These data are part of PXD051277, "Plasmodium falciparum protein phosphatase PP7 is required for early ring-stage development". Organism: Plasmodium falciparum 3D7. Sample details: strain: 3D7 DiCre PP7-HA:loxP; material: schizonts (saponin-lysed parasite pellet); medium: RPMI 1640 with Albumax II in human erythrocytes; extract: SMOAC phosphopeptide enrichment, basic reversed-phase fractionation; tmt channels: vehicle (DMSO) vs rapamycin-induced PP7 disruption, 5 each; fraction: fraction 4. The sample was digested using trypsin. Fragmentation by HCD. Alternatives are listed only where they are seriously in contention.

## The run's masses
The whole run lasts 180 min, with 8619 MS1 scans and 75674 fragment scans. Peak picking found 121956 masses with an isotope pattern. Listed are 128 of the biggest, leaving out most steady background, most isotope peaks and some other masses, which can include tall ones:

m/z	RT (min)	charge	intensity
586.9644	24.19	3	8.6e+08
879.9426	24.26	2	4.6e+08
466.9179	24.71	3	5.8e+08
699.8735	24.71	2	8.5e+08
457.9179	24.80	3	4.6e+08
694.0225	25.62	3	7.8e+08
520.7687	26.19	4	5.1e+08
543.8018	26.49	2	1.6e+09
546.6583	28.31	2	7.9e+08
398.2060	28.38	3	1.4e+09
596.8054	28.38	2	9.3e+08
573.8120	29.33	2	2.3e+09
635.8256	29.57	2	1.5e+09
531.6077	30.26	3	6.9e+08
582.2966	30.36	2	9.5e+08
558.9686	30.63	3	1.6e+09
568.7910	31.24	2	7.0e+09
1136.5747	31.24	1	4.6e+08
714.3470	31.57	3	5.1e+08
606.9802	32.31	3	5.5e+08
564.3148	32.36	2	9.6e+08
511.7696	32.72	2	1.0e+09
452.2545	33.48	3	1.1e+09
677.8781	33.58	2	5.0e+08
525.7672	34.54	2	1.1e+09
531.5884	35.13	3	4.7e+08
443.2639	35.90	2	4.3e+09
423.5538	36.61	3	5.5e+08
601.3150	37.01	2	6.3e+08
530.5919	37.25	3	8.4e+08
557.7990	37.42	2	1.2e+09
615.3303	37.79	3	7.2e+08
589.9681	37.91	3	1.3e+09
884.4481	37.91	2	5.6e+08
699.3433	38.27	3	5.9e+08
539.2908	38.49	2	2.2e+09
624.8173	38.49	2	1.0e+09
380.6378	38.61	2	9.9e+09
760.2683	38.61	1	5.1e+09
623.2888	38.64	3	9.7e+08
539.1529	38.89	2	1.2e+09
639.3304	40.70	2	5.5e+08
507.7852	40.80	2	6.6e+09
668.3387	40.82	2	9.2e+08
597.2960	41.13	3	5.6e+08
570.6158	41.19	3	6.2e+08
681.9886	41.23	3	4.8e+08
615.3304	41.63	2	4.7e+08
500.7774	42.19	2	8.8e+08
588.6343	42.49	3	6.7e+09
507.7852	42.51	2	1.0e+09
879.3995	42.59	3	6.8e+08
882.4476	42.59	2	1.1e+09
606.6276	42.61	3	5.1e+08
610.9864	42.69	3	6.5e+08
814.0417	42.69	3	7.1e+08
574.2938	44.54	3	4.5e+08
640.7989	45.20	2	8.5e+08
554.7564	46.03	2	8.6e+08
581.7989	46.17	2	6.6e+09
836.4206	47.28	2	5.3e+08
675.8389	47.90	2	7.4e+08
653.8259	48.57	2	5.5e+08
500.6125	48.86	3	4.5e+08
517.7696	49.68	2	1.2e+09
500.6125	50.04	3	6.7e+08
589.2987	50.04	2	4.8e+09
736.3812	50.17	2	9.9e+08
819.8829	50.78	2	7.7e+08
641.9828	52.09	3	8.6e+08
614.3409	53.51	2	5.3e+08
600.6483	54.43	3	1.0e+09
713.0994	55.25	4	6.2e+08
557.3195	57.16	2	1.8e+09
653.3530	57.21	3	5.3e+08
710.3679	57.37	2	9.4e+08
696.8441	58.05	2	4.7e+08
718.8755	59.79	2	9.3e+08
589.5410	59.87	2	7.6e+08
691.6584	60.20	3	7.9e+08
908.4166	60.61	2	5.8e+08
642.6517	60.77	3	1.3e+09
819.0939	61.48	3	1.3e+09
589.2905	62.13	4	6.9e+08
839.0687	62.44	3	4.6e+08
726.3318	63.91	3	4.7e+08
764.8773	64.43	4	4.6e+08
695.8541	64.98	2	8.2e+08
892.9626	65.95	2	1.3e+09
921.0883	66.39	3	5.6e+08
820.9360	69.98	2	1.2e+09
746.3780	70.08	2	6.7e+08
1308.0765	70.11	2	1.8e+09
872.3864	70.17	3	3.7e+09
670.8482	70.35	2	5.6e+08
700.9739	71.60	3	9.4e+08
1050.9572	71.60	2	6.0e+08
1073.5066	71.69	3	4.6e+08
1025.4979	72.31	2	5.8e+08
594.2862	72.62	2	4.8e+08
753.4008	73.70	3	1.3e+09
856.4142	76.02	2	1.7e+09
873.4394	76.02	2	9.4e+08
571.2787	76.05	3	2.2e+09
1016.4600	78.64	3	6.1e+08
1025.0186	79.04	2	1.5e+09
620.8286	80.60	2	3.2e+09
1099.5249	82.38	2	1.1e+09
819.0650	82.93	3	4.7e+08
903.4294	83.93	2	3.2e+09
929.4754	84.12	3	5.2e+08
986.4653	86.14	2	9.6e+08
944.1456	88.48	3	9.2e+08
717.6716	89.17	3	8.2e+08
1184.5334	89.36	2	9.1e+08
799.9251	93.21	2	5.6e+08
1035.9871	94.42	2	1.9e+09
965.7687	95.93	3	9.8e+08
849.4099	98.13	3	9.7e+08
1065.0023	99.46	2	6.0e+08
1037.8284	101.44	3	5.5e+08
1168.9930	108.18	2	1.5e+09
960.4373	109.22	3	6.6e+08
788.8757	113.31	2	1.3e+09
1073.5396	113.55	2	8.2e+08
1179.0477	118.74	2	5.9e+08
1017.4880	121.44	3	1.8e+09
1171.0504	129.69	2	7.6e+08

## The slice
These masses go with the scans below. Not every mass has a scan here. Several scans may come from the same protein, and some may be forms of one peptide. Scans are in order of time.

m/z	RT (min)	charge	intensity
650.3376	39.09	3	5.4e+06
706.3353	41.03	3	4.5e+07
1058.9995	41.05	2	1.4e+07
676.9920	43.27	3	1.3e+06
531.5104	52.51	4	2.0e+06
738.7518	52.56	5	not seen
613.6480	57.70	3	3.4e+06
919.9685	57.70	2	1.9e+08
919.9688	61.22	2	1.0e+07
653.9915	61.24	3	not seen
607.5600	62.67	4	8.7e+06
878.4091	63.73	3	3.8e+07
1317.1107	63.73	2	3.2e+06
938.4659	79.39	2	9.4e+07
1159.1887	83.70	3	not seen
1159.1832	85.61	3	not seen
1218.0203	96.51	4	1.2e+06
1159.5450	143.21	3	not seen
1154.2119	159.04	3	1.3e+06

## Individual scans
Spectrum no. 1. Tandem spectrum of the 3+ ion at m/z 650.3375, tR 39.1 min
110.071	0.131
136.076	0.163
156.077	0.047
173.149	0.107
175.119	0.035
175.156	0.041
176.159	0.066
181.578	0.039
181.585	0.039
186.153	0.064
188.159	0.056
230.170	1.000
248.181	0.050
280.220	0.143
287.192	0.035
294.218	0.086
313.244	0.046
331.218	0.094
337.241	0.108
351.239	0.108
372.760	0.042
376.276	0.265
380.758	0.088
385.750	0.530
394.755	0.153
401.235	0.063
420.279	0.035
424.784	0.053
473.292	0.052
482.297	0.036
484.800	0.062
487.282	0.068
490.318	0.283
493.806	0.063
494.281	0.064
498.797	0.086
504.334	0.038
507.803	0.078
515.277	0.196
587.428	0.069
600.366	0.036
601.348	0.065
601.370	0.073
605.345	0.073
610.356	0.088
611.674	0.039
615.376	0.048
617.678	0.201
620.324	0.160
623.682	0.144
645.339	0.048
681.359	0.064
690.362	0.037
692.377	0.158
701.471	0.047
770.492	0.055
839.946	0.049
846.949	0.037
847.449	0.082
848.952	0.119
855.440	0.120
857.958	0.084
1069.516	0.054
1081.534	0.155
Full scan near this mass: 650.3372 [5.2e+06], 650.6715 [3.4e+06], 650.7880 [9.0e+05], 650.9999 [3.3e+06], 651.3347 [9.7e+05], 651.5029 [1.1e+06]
Candidate peptides:
1) (tmt)-K(tmt)NS(ph)PEYSDNK(tmt) - confident
Protein: Vacuolar-sorting protein SNF7, putative (PF3D7_1243500, A0A144A0N0)
Peak identities:
136.076,immonium Y
230.170,cleaved tag
294.218,b1^2
351.239,b2^2
376.276,y1
385.750,b3-98^2
473.292,y2-17
490.318,y2
498.797,b5-98^2
587.428,b1
605.345,y3
617.678,prec-98^3
681.359,b8-98^2
692.377,y4
701.471,b2
770.492,b3-98
855.440,y5
1081.534,y7

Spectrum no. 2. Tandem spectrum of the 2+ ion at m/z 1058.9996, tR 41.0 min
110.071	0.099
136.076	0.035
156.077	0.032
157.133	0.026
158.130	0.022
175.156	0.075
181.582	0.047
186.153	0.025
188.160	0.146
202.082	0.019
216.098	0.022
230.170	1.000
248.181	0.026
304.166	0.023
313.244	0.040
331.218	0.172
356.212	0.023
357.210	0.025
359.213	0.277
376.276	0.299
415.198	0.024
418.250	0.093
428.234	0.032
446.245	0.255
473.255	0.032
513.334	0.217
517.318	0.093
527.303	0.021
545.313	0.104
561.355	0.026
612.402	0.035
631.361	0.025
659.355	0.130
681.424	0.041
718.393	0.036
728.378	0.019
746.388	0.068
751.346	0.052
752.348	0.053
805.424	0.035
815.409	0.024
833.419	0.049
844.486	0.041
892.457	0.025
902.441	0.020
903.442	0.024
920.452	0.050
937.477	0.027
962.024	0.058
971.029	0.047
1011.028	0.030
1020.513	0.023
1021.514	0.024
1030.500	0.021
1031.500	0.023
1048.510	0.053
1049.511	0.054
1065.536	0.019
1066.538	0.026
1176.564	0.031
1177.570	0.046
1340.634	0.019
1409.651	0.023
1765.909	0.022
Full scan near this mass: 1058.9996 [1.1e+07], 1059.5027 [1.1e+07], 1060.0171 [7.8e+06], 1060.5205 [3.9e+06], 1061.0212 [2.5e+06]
Candidate peptides:
1) (tmt)-ENYDK(tmt)S(ph)NS(ph)GQK(tmt) - fairly confident
2) (tmt)-ENY(ph)DK(tmt)S(ph)NSGQK(tmt) - doubtful
Same sequence; the site is what is uncertain.
Protein: Bax inhibitor 1, putative (PF3D7_1248500, Q8I4U9)
Peak identities (top candidate):
136.076,immonium Y
230.170,cleaved tag
331.218,a1
359.213,b1
376.276,y1
473.255,b2
561.355,y3
751.346,b4

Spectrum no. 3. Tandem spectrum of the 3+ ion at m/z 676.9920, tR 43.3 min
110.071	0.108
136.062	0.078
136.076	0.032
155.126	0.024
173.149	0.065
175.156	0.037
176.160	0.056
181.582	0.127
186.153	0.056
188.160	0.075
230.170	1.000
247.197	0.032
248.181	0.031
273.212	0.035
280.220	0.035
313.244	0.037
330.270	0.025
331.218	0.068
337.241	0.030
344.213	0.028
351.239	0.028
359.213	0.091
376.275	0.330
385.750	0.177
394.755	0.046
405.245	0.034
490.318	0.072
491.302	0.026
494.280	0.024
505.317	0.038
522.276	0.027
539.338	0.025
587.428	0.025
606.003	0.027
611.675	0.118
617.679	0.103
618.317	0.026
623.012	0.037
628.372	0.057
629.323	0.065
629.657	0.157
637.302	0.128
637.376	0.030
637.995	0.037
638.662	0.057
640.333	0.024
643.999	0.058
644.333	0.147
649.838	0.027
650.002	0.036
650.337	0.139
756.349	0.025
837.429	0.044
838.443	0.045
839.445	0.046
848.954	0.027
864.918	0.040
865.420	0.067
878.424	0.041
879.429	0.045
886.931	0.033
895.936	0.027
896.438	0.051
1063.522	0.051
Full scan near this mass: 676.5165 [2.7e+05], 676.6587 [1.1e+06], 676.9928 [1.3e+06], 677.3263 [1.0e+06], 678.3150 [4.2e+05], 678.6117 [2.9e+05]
Against scan 1, the neutral mass is about 79.96 Da heavier. Shared peaks include scan 1's b1, b2^2, y1 and y2.
Candidate peptides:
1) (tmt)-K(tmt)NS(ph)PEYS(ph)DNK(tmt) - confident
Protein: Vacuolar-sorting protein SNF7, putative (PF3D7_1243500, A0A144A0N0)
Peak identities:
136.076,immonium Y
230.170,cleaved tag
351.239,b2^2
376.275,y1
385.750,b3-98^2
490.318,y2
587.428,b1
629.323,b6^2
644.333,prec-98^3
837.429,y5-98
1063.522,y7-98

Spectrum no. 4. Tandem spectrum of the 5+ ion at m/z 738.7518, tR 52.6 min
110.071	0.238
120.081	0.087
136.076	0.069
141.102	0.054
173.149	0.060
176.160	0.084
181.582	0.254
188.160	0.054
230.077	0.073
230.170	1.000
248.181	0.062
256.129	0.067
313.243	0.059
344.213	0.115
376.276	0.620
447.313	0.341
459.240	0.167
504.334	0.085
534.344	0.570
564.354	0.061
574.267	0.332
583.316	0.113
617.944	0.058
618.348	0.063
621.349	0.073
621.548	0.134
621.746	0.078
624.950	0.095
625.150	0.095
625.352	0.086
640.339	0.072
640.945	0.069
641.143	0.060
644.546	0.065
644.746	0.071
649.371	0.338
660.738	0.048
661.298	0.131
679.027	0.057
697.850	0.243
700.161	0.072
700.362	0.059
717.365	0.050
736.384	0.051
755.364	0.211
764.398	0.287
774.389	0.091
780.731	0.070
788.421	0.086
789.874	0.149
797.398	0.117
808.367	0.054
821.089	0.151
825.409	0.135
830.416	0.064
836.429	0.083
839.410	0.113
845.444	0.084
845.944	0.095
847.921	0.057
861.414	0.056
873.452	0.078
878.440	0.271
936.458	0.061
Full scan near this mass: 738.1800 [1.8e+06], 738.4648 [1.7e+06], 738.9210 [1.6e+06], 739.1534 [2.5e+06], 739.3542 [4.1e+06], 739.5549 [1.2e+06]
Candidate peptides: unidentified

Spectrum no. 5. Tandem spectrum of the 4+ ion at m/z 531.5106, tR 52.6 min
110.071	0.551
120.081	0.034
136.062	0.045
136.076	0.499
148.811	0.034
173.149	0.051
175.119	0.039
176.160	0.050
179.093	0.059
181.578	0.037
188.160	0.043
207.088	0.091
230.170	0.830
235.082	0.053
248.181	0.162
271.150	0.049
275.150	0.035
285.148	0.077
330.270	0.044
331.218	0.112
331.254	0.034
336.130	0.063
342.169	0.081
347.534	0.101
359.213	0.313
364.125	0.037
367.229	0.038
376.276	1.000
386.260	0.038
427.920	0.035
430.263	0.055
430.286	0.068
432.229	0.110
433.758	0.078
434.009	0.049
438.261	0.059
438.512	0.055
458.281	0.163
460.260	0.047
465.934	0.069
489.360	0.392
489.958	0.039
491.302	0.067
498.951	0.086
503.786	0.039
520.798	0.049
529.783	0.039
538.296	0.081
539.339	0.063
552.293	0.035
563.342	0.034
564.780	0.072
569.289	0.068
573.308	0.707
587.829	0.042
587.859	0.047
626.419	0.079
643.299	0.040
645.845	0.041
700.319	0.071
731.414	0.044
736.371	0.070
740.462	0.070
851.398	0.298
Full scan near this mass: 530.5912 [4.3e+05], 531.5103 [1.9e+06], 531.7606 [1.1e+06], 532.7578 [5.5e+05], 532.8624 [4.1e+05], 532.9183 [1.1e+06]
Candidate peptides:
1) (tmt)-EVDYDVS(ph)HENHLK(tmt) - confident
Protein: Deubiquitinating enzyme MINDY-3/4 conserved domain-containing protein (PF3D7_0630600, C6KTE1)
Peak identities:
110.071,immonium H
136.076,immonium Y
230.170,cleaved tag
331.218,a1
359.213,b1
376.276,y1
430.286,a2
458.281,b2
489.360,y2
503.786,y6^2
538.296,y7-98^2
573.308,b3
587.829,y8-98^2
626.419,y3
643.299,b9-98^2
700.319,b10-98^2
736.371,b4
740.462,y4
851.398,b5

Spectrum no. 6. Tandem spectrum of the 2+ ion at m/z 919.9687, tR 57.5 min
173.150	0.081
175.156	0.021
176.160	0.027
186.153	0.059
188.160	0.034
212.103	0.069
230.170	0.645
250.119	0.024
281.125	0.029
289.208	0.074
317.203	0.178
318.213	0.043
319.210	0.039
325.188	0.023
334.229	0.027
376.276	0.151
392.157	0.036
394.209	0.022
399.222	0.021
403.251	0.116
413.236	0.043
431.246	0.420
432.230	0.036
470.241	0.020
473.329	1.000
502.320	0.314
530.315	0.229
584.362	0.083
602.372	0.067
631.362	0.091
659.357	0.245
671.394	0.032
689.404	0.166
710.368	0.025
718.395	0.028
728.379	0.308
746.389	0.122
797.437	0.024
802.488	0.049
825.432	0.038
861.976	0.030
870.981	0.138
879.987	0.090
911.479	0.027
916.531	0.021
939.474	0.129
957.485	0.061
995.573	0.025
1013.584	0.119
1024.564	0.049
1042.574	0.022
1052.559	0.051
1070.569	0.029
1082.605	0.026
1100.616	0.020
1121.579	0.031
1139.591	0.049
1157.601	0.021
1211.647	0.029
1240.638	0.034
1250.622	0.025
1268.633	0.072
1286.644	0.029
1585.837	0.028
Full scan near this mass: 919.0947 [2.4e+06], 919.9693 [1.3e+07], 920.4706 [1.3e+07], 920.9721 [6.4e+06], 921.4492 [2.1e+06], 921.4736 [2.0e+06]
Candidate peptides:
1) (tmt)-SNVES(ph)PNISEPK(tmt) - confident
Protein: Prefoldin subunit 2, putative (PF3D7_1416900, Q8ILS7)
Peak identities:
212.103,int PN
230.170,cleaved tag
289.208,a1
317.203,b1
325.188,int PNI
376.276,y1
403.251,a2
413.236,b2-18
431.246,b2
473.329,y2
502.320,a3
530.315,b3
584.362,y3-18
602.372,y3
631.362,a4
659.357,b4
671.394,y4-18
689.404,y4
728.379,b5-98
802.488,y5
825.432,b6-98
870.981,prec-98^2
916.531,y6
939.474,b7-98
995.573,y7-18
1013.584,y7
1052.559,b8-98
1082.605,y8-98
1139.591,b9-98
1211.647,y9-98
1268.633,b10-98

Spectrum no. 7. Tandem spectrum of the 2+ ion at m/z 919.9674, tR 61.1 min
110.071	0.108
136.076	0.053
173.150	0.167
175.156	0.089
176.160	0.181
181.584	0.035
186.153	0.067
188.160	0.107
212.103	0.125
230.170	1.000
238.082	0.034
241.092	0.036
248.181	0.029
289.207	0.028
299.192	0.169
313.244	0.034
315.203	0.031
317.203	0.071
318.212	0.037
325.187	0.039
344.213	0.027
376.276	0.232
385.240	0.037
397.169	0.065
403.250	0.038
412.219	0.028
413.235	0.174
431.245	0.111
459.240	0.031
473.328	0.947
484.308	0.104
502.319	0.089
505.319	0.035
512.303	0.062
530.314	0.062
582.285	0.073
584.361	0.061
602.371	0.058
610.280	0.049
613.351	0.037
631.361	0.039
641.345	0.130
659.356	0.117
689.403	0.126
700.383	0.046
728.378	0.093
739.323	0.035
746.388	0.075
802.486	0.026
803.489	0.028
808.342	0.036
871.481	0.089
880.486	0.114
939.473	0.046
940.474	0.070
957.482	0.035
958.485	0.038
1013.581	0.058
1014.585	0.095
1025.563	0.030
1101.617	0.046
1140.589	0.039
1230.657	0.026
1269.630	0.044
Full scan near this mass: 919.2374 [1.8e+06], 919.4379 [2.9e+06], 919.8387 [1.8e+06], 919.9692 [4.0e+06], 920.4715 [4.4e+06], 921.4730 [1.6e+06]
Same precursor as scan 6, but 4 min later. A modification may sit on another residue here, which would move the fragments between the two sites. The peaks in common include scan 6's y1, y2, y3, y4, y5 and y7.
Candidate peptides:
1) (tmt)-S(ph)NVESPNISEPK(tmt) - fairly confident
2) (tmt)-SNVES(ph)PNISEPK(tmt) - doubtful
Same sequence; the site is what is uncertain.
Protein: Prefoldin subunit 2, putative (PF3D7_1416900, Q8ILS7)
Peak identities (top candidate):
230.170,cleaved tag
325.187,int PNI
376.276,y1
397.169,b1
412.219,int SPNI
413.235,b2-98
473.328,y2
512.303,b3-98
582.285,a3
584.361,y3-18
602.371,y3
610.280,b3
641.345,b4-98
689.403,y4
728.378,b5-98
739.323,b4
802.486,y5
808.342,b5-18
939.473,b7-98
1013.581,y7

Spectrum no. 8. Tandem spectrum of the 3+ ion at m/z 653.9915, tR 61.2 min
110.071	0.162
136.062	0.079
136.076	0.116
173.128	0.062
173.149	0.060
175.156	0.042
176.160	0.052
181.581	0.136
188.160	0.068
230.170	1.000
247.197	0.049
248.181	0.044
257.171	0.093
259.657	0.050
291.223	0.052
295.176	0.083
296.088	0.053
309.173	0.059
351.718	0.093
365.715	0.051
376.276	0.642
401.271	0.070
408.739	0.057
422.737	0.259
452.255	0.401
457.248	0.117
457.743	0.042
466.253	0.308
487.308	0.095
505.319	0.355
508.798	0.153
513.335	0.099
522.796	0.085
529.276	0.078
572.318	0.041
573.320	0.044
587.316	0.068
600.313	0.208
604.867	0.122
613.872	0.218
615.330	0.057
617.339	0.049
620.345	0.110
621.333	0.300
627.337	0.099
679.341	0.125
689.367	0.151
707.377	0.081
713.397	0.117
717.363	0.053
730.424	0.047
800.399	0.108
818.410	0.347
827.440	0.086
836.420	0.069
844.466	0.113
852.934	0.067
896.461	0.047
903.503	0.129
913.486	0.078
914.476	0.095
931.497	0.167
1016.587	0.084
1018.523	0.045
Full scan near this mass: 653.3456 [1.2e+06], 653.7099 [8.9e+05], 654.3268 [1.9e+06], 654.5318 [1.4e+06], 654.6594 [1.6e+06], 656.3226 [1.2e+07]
Candidate peptides:
1) (tmt)-RC(cam)ALNSIES(ph)DEK(tmt) - confident
Protein: Uncharacterized protein (PF3D7_0613600, C6KSX8)
Peak identities:
230.170,cleaved tag
309.173,b3^2
365.715,b4^2
376.276,y1
422.737,b5^2
457.248,b6-18^2
457.743,b6-17^2
466.253,b6^2
487.308,y2-18
505.319,y2
522.796,b7^2
529.276,b2-17
587.316,b8^2
600.313,b3-17
617.339,b3
620.345,y3
621.333,prec-98^3
679.341,b10-98^2
689.367,y4-98
713.397,b4-17
730.424,b4
818.410,y5-98
827.440,b5-17
844.466,b5
903.503,a6
913.486,b6-18
914.476,b6-17
931.497,b6
1018.523,y7-98

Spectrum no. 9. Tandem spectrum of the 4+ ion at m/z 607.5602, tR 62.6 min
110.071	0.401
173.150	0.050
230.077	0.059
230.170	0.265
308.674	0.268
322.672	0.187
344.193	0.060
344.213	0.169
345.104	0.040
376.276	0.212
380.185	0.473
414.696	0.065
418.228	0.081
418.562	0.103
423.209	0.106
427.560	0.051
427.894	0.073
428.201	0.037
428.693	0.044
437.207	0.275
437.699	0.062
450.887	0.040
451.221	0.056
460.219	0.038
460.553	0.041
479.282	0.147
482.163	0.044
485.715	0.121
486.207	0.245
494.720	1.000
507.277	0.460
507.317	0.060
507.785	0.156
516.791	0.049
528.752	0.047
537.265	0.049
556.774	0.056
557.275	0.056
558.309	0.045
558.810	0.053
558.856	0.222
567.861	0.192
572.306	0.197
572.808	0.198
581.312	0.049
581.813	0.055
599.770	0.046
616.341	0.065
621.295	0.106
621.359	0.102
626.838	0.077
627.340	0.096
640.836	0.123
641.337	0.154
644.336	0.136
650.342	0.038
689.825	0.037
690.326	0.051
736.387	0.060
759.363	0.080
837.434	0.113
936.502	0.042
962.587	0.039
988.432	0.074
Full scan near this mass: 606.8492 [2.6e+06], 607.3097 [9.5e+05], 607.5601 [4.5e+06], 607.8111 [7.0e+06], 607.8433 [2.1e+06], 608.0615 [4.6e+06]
Candidate peptides:
1) (tmt)-ENS(ph)K(tmt)DEHIVTDNMK(tmt) - confident
Protein: tRNA (guanine-N(7)-)-methyltransferase (PF3D7_1127300, Q8II90)
Peak identities:
110.071,immonium H
230.170,cleaved tag
376.276,y1
460.219,b7^3
460.553,b7^3 isotope
507.317,y2
507.785,b5-98^2
556.774,b5^2
557.275,b5^2 isotope
572.306,b6-98^2
572.808,b6-98^2 isotope
621.295,b6^2
621.359,y3
640.836,b7-98^2
641.337,b7-98^2 isotope
689.825,b7^2
690.326,b7^2 isotope
736.387,y4
837.434,y5
936.502,y6

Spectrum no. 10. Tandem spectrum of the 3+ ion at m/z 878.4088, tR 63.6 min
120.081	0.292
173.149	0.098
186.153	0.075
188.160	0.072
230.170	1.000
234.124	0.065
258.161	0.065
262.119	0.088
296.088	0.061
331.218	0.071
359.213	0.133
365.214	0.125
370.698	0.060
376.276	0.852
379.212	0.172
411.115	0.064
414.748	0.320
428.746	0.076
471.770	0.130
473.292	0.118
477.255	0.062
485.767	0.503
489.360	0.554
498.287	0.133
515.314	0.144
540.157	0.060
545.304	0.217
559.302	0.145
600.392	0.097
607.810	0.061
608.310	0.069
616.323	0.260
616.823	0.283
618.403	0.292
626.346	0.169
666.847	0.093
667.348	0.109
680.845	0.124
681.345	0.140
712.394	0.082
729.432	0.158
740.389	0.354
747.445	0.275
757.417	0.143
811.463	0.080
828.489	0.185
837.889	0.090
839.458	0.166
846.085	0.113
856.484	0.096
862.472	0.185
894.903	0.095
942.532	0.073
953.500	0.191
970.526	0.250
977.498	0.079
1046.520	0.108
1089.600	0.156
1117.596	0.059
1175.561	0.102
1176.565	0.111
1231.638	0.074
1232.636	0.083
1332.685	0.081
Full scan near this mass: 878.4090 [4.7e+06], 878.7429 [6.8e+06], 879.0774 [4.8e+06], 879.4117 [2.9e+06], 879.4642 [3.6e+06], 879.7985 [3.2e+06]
Candidate peptides:
1) (tmt)-ERQNVNFNEES(ph)DDEELK(tmt) - confident
Protein: Vacuolar-sorting protein SNF7, putative (PF3D7_1243500, A0A144A0N0)
Peak identities:
120.081,immonium F
230.170,cleaved tag
234.124,int NF-28
258.161,b2^2
262.119,int NF
331.218,a1
359.213,b1
370.698,b4-17^2
376.276,y1
379.212,b4^2
428.746,b5^2
477.255,b6-17^2
485.767,b6^2
489.360,y2
498.287,b2-17
515.314,b2
559.302,b7^2
600.392,y3-18
607.810,b8-17^2
608.310,b8-17^2 isotope
616.323,b8^2
616.823,b8^2 isotope
618.403,y3
626.346,b3-17
680.845,b9^2
681.345,b9^2 isotope
729.432,y4-18
740.389,b4-17
747.445,y4
757.417,b4
828.489,a5
839.458,b5-17
856.484,b5
862.472,y5
894.903,b13-98^2
942.532,a6
953.500,b6-17
970.526,b6
977.498,y6
1046.520,y7-98
1089.600,a7
1117.596,b7
1175.561,y8-98
1176.565,y8-98 isotope
1231.638,b8
1232.636,b8 isotope

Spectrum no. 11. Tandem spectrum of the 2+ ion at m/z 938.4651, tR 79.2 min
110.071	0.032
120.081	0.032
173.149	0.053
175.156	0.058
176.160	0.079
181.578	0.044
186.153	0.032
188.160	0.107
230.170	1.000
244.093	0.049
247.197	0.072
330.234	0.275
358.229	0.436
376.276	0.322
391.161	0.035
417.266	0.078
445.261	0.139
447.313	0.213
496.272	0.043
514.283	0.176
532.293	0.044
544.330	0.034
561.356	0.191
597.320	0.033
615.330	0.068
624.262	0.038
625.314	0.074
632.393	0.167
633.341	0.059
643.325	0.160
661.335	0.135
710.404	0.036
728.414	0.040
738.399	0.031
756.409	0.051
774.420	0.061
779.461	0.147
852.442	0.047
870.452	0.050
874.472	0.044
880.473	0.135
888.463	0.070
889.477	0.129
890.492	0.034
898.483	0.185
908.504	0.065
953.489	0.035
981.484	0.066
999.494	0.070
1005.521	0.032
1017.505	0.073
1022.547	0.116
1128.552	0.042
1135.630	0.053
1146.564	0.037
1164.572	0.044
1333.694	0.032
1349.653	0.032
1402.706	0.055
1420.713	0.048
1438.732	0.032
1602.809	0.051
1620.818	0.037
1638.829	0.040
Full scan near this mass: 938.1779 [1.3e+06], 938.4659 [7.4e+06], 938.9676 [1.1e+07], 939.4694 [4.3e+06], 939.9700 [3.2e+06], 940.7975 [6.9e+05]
Candidate peptides:
1) (tmt)-QSS(ph)EINEFANAK(tmt) - confident
Protein: Acetyl-CoA transporter, putative (PF3D7_1036800, Q8IJ40)
Peak identities:
120.081,immonium F
230.170,cleaved tag
244.093,int NE
330.234,a1
358.229,b1
376.276,y1
391.161,int NEF
417.266,a2
445.261,b2
447.313,y2
514.283,b3-98
544.330,y3-17
561.356,y3
632.393,y4
643.325,b4-98
756.409,b5-98
779.461,y5
870.452,b6-98
889.477,prec-98^2
890.492,y6-18
908.504,y6
999.494,b7-98
1005.521,y7-17
1022.547,y7
1135.630,y8
1146.564,b8-98
1333.694,y10-98

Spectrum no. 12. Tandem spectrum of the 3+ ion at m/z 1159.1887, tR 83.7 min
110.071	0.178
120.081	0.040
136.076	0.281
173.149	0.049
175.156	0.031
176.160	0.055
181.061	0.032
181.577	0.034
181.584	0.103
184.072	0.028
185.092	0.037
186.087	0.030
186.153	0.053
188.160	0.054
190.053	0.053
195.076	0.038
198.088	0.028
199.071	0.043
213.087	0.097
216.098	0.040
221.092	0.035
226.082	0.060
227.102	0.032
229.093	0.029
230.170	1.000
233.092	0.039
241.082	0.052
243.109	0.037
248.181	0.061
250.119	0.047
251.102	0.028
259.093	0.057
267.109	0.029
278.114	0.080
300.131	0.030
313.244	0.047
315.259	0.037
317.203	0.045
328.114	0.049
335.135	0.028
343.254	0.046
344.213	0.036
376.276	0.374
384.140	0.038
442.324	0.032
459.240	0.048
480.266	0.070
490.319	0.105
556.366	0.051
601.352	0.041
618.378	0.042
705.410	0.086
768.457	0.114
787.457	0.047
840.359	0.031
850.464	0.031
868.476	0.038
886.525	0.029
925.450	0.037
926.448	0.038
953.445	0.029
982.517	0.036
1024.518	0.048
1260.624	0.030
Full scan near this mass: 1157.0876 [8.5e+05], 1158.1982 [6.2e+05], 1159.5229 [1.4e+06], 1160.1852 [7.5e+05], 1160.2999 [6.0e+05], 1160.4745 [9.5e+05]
Candidate peptides:
1) (ac)-ADTNGRNS(ph)IVGQNYGAAYNQGGYNYSQNK(tmt) - doubtful
2) (ac)-ADTNGRNSIVGQNY(ph)GAAYNQGGYNYSQNK(tmt) - doubtful
3) (ac)-ADT(ph)NGRNSIVGQNYGAAYNQGGYNYSQNK(tmt) - doubtful
4) (ac)-ADTNGRNSIVGQNYGAAYNQGGY(ph)NYSQNK(tmt) - doubtful
Same sequence; the site is what is uncertain.
Protein: Bax inhibitor 1, putative (PF3D7_1248500, Q8I4U9), if the peptide is right
Peak identities (top candidate):
136.076,immonium Y
230.170,cleaved tag
243.109,int QGG
278.114,int GGY
300.131,int GQN
335.135,int NYG
376.276,y1
490.319,y2
601.352,y3-17
618.378,y3
705.410,y4
840.359,b8-98
850.464,y5-18
868.476,y5
953.445,b9-98
982.517,y6

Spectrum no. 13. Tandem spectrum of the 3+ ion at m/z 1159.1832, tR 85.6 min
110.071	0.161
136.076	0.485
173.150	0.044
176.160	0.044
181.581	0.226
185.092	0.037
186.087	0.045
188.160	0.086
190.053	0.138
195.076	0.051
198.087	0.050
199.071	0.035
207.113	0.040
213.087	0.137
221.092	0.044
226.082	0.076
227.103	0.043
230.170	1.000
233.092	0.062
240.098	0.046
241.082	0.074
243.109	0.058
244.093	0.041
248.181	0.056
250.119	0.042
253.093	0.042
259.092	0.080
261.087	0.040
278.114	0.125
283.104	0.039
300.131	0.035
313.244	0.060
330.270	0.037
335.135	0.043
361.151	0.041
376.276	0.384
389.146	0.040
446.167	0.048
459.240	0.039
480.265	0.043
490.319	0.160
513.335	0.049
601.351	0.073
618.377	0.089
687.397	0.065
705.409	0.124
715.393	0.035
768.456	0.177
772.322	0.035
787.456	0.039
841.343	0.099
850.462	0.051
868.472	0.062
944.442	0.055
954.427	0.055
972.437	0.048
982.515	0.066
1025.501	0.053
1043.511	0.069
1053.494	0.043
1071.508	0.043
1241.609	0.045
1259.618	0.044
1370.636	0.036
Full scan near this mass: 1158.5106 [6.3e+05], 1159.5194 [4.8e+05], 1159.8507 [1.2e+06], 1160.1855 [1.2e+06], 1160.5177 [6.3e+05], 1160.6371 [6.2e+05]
Candidate peptides:
1) (ac)-ADTNGRNSIVGQNY(ph)GAAYNQGGYNYSQNK(tmt) - tentative
2) (ac)-ADTNGRNSIVGQNYGAAY(ph)NQGGYNYSQNK(tmt) - doubtful
Same sequence; the site is what is uncertain.
Protein: Bax inhibitor 1, putative (PF3D7_1248500, Q8I4U9)
Peak identities (top candidate):
136.076,immonium Y
230.170,cleaved tag
243.109,int QGG
278.114,int GGY
300.131,int GQN
335.135,int GYN
376.276,y1
490.319,y2
601.351,y3-17
618.377,y3
687.397,y4-18
705.409,y4
841.343,b8-17
850.462,y5-18
868.472,y5
954.427,b9-17
982.515,y6
1053.494,b10-17
1241.609,y9-18
1259.618,y9

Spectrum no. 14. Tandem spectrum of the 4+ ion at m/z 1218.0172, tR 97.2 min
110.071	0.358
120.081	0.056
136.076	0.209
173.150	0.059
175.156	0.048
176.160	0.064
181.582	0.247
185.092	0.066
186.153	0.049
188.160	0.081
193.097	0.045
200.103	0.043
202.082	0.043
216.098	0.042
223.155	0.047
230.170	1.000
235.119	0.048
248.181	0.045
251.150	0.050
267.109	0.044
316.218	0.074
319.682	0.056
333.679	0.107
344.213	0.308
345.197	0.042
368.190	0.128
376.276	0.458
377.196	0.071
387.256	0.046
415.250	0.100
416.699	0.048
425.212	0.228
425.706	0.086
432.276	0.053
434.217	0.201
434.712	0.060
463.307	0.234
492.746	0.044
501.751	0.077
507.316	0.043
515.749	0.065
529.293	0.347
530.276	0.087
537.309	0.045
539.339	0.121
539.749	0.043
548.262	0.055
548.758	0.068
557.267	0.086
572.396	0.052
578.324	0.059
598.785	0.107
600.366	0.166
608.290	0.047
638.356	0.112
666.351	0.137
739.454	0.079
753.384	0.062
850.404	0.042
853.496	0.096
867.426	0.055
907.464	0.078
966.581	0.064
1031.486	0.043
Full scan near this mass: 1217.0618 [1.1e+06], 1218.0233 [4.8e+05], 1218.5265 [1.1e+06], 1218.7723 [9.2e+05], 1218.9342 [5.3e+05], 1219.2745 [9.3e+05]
Candidate peptides: unidentified

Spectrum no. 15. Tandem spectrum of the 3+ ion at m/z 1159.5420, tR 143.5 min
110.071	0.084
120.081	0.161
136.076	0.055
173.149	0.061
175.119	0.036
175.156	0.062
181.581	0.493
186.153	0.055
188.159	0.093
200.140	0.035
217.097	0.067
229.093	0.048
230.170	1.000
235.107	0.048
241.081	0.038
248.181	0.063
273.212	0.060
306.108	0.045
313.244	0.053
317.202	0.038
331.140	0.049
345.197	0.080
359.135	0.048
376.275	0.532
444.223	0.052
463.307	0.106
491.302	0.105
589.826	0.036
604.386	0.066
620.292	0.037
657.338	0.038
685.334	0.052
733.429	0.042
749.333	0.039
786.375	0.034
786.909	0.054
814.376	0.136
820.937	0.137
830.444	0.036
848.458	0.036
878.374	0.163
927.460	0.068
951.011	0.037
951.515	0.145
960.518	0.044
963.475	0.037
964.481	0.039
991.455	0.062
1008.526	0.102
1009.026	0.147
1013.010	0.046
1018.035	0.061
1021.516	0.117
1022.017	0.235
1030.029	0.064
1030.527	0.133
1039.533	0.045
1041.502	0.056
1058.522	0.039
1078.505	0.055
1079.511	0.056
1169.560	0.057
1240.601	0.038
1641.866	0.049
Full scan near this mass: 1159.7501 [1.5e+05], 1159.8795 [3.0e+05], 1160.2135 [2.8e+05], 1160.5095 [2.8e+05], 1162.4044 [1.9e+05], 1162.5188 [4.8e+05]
Candidate peptides:
1) (tmt)-DM(ox)QEEINQALS(ph)FNLINNVDDDEIDK(tmt) - confident
Protein: Vacuolar-sorting protein SNF7, putative (PF3D7_1243500, A0A144A0N0)
Peak identities:
120.081,immonium F
230.170,cleaved tag
317.202,a1
345.197,b1
376.275,y1
491.302,y2
604.386,y3
620.292,b3
685.334,b4-64
733.429,y4
749.333,b4
814.376,b5-64
830.444,y5-18
848.458,y5
878.374,b5
927.460,b6-64
963.475,y6
964.481,y6 isotope
991.455,b6
1041.502,b7-64
1078.505,y7
1079.511,y7 isotope
1169.560,b8-64
1240.601,b9-64

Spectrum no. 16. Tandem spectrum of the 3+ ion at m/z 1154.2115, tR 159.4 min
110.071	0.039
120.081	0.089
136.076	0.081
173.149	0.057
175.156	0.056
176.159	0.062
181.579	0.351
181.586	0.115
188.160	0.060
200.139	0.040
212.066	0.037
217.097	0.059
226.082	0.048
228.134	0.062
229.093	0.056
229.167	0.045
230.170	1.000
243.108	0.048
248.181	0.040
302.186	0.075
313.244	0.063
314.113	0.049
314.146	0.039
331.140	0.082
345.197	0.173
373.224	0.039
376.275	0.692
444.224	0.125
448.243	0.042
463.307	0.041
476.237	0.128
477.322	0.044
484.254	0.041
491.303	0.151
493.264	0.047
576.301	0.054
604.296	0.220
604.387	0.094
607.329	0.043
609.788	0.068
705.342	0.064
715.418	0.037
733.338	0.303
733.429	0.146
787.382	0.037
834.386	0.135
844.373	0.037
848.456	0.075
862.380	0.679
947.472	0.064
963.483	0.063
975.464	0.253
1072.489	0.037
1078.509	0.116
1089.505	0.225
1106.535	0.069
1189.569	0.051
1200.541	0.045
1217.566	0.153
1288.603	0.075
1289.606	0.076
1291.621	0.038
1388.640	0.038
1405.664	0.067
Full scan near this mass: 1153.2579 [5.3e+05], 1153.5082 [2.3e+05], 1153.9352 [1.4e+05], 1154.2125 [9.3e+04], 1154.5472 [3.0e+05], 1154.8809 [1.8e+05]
Against scan 15, the neutral mass is about 15.99 Da lighter. The peaks in common include that scan's b1, y1, y2, y3, y4, y5, y6 and y7. Shifted by that mass: scan 15's b3 to 604.296, b4 to 733.338, b5 to 862.380, b6 to 975.464.
Candidate peptides:
1) (tmt)-DMQEEINQALS(ph)FNLINNVDDDEIDK(tmt) - confident
Protein: Vacuolar-sorting protein SNF7, putative (PF3D7_1243500, A0A144A0N0)
Peak identities:
120.081,immonium F
200.139,int IN-28
228.134,int IN
229.093,int NN
230.170,cleaved tag
243.108,int NQ
314.146,int NQA
345.197,b1
376.275,y1
448.243,a2
476.237,b2
491.303,y2
576.301,a3
604.296,b3
604.387,y3
705.342,a4
715.418,y4-18
733.338,b4
733.429,y4
834.386,a5
844.373,b5-18
848.456,y5
862.380,b5
947.472,a6
963.483,y6
975.464,b6
1072.489,b7-17
1078.509,y7
1089.505,b7
1189.569,a8
1200.541,b8-17
1217.566,b8
1288.603,b9
1289.606,b9 isotope
1291.621,y9
1388.640,y10-17
1405.664,y10

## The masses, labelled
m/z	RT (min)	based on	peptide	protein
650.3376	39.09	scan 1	(tmt)-K(tmt)NS(ph)PEYSDNK(tmt)	Vacuolar-sorting protein SNF7, putative (A0A144A0N0)
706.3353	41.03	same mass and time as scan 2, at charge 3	(tmt)-ENYDK(tmt)S(ph)NS(ph)GQK(tmt) (site uncertain)	Bax inhibitor 1, putative (Q8I4U9)
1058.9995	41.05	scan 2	(tmt)-ENYDK(tmt)S(ph)NS(ph)GQK(tmt) (site uncertain)	Bax inhibitor 1, putative (Q8I4U9)
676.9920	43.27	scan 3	(tmt)-K(tmt)NS(ph)PEYS(ph)DNK(tmt)	Vacuolar-sorting protein SNF7, putative (A0A144A0N0)
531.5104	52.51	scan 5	(tmt)-EVDYDVS(ph)HENHLK(tmt)	Deubiquitinating enzyme MINDY-3/4 conserved domain-containing protein (C6KTE1)
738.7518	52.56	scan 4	unassigned	-
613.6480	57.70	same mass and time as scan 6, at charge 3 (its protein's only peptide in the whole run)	(tmt)-SNVES(ph)PNISEPK(tmt)	Prefoldin subunit 2, putative (Q8ILS7) (rests on one peptide)
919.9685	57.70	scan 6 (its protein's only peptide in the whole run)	(tmt)-SNVES(ph)PNISEPK(tmt)	Prefoldin subunit 2, putative (Q8ILS7) (rests on one peptide)
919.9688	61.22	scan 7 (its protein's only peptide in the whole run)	(tmt)-S(ph)NVESPNISEPK(tmt) (site uncertain)	Prefoldin subunit 2, putative (Q8ILS7) (rests on one peptide)
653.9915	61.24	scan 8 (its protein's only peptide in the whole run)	(tmt)-RC(cam)ALNSIES(ph)DEK(tmt)	Uncharacterized protein (C6KSX8) (rests on one peptide)
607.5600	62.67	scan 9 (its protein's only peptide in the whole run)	(tmt)-ENS(ph)K(tmt)DEHIVTDNMK(tmt)	tRNA (guanine-N(7)-)-methyltransferase (Q8II90) (rests on one peptide)
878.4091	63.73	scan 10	(tmt)-ERQNVNFNEES(ph)DDEELK(tmt)	Vacuolar-sorting protein SNF7, putative (A0A144A0N0)
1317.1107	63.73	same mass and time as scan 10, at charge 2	(tmt)-ERQNVNFNEES(ph)DDEELK(tmt)	Vacuolar-sorting protein SNF7, putative (A0A144A0N0)
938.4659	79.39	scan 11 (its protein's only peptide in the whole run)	(tmt)-QSS(ph)EINEFANAK(tmt)	Acetyl-CoA transporter, putative (Q8IJ40) (rests on one peptide)
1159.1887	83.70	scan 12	(ac)-ADTNGRNS(ph)IVGQNYGAAYNQGGYNYSQNK(tmt) (only a guess)	Bax inhibitor 1, putative (Q8I4U9), if the peptide is right
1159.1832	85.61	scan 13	(ac)-ADTNGRNSIVGQNY(ph)GAAYNQGGYNYSQNK(tmt) (site uncertain)	Bax inhibitor 1, putative (Q8I4U9)
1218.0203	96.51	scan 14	unassigned	-
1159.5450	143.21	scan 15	(tmt)-DM(ox)QEEINQALS(ph)FNLINNVDDDEIDK(tmt)	Vacuolar-sorting protein SNF7, putative (A0A144A0N0)
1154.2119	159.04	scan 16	(tmt)-DMQEEINQALS(ph)FNLINNVDDDEIDK(tmt)	Vacuolar-sorting protein SNF7, putative (A0A144A0N0)

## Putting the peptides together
- Scans 1, 3, 10, 15 and 16: 3 peptides of Vacuolar-sorting protein SNF7, putative (PF3D7_1243500, A0A144A0N0). These scans cover residues 9-18, 144-168 and 203-219 of its 226 residues.
- Scans 2 and 13: 2 peptides of Bax inhibitor 1, putative (PF3D7_1248500, Q8I4U9). These scans cover residues 2-30 and 33-43 of its 289 residues. Scan 12 may belong here too.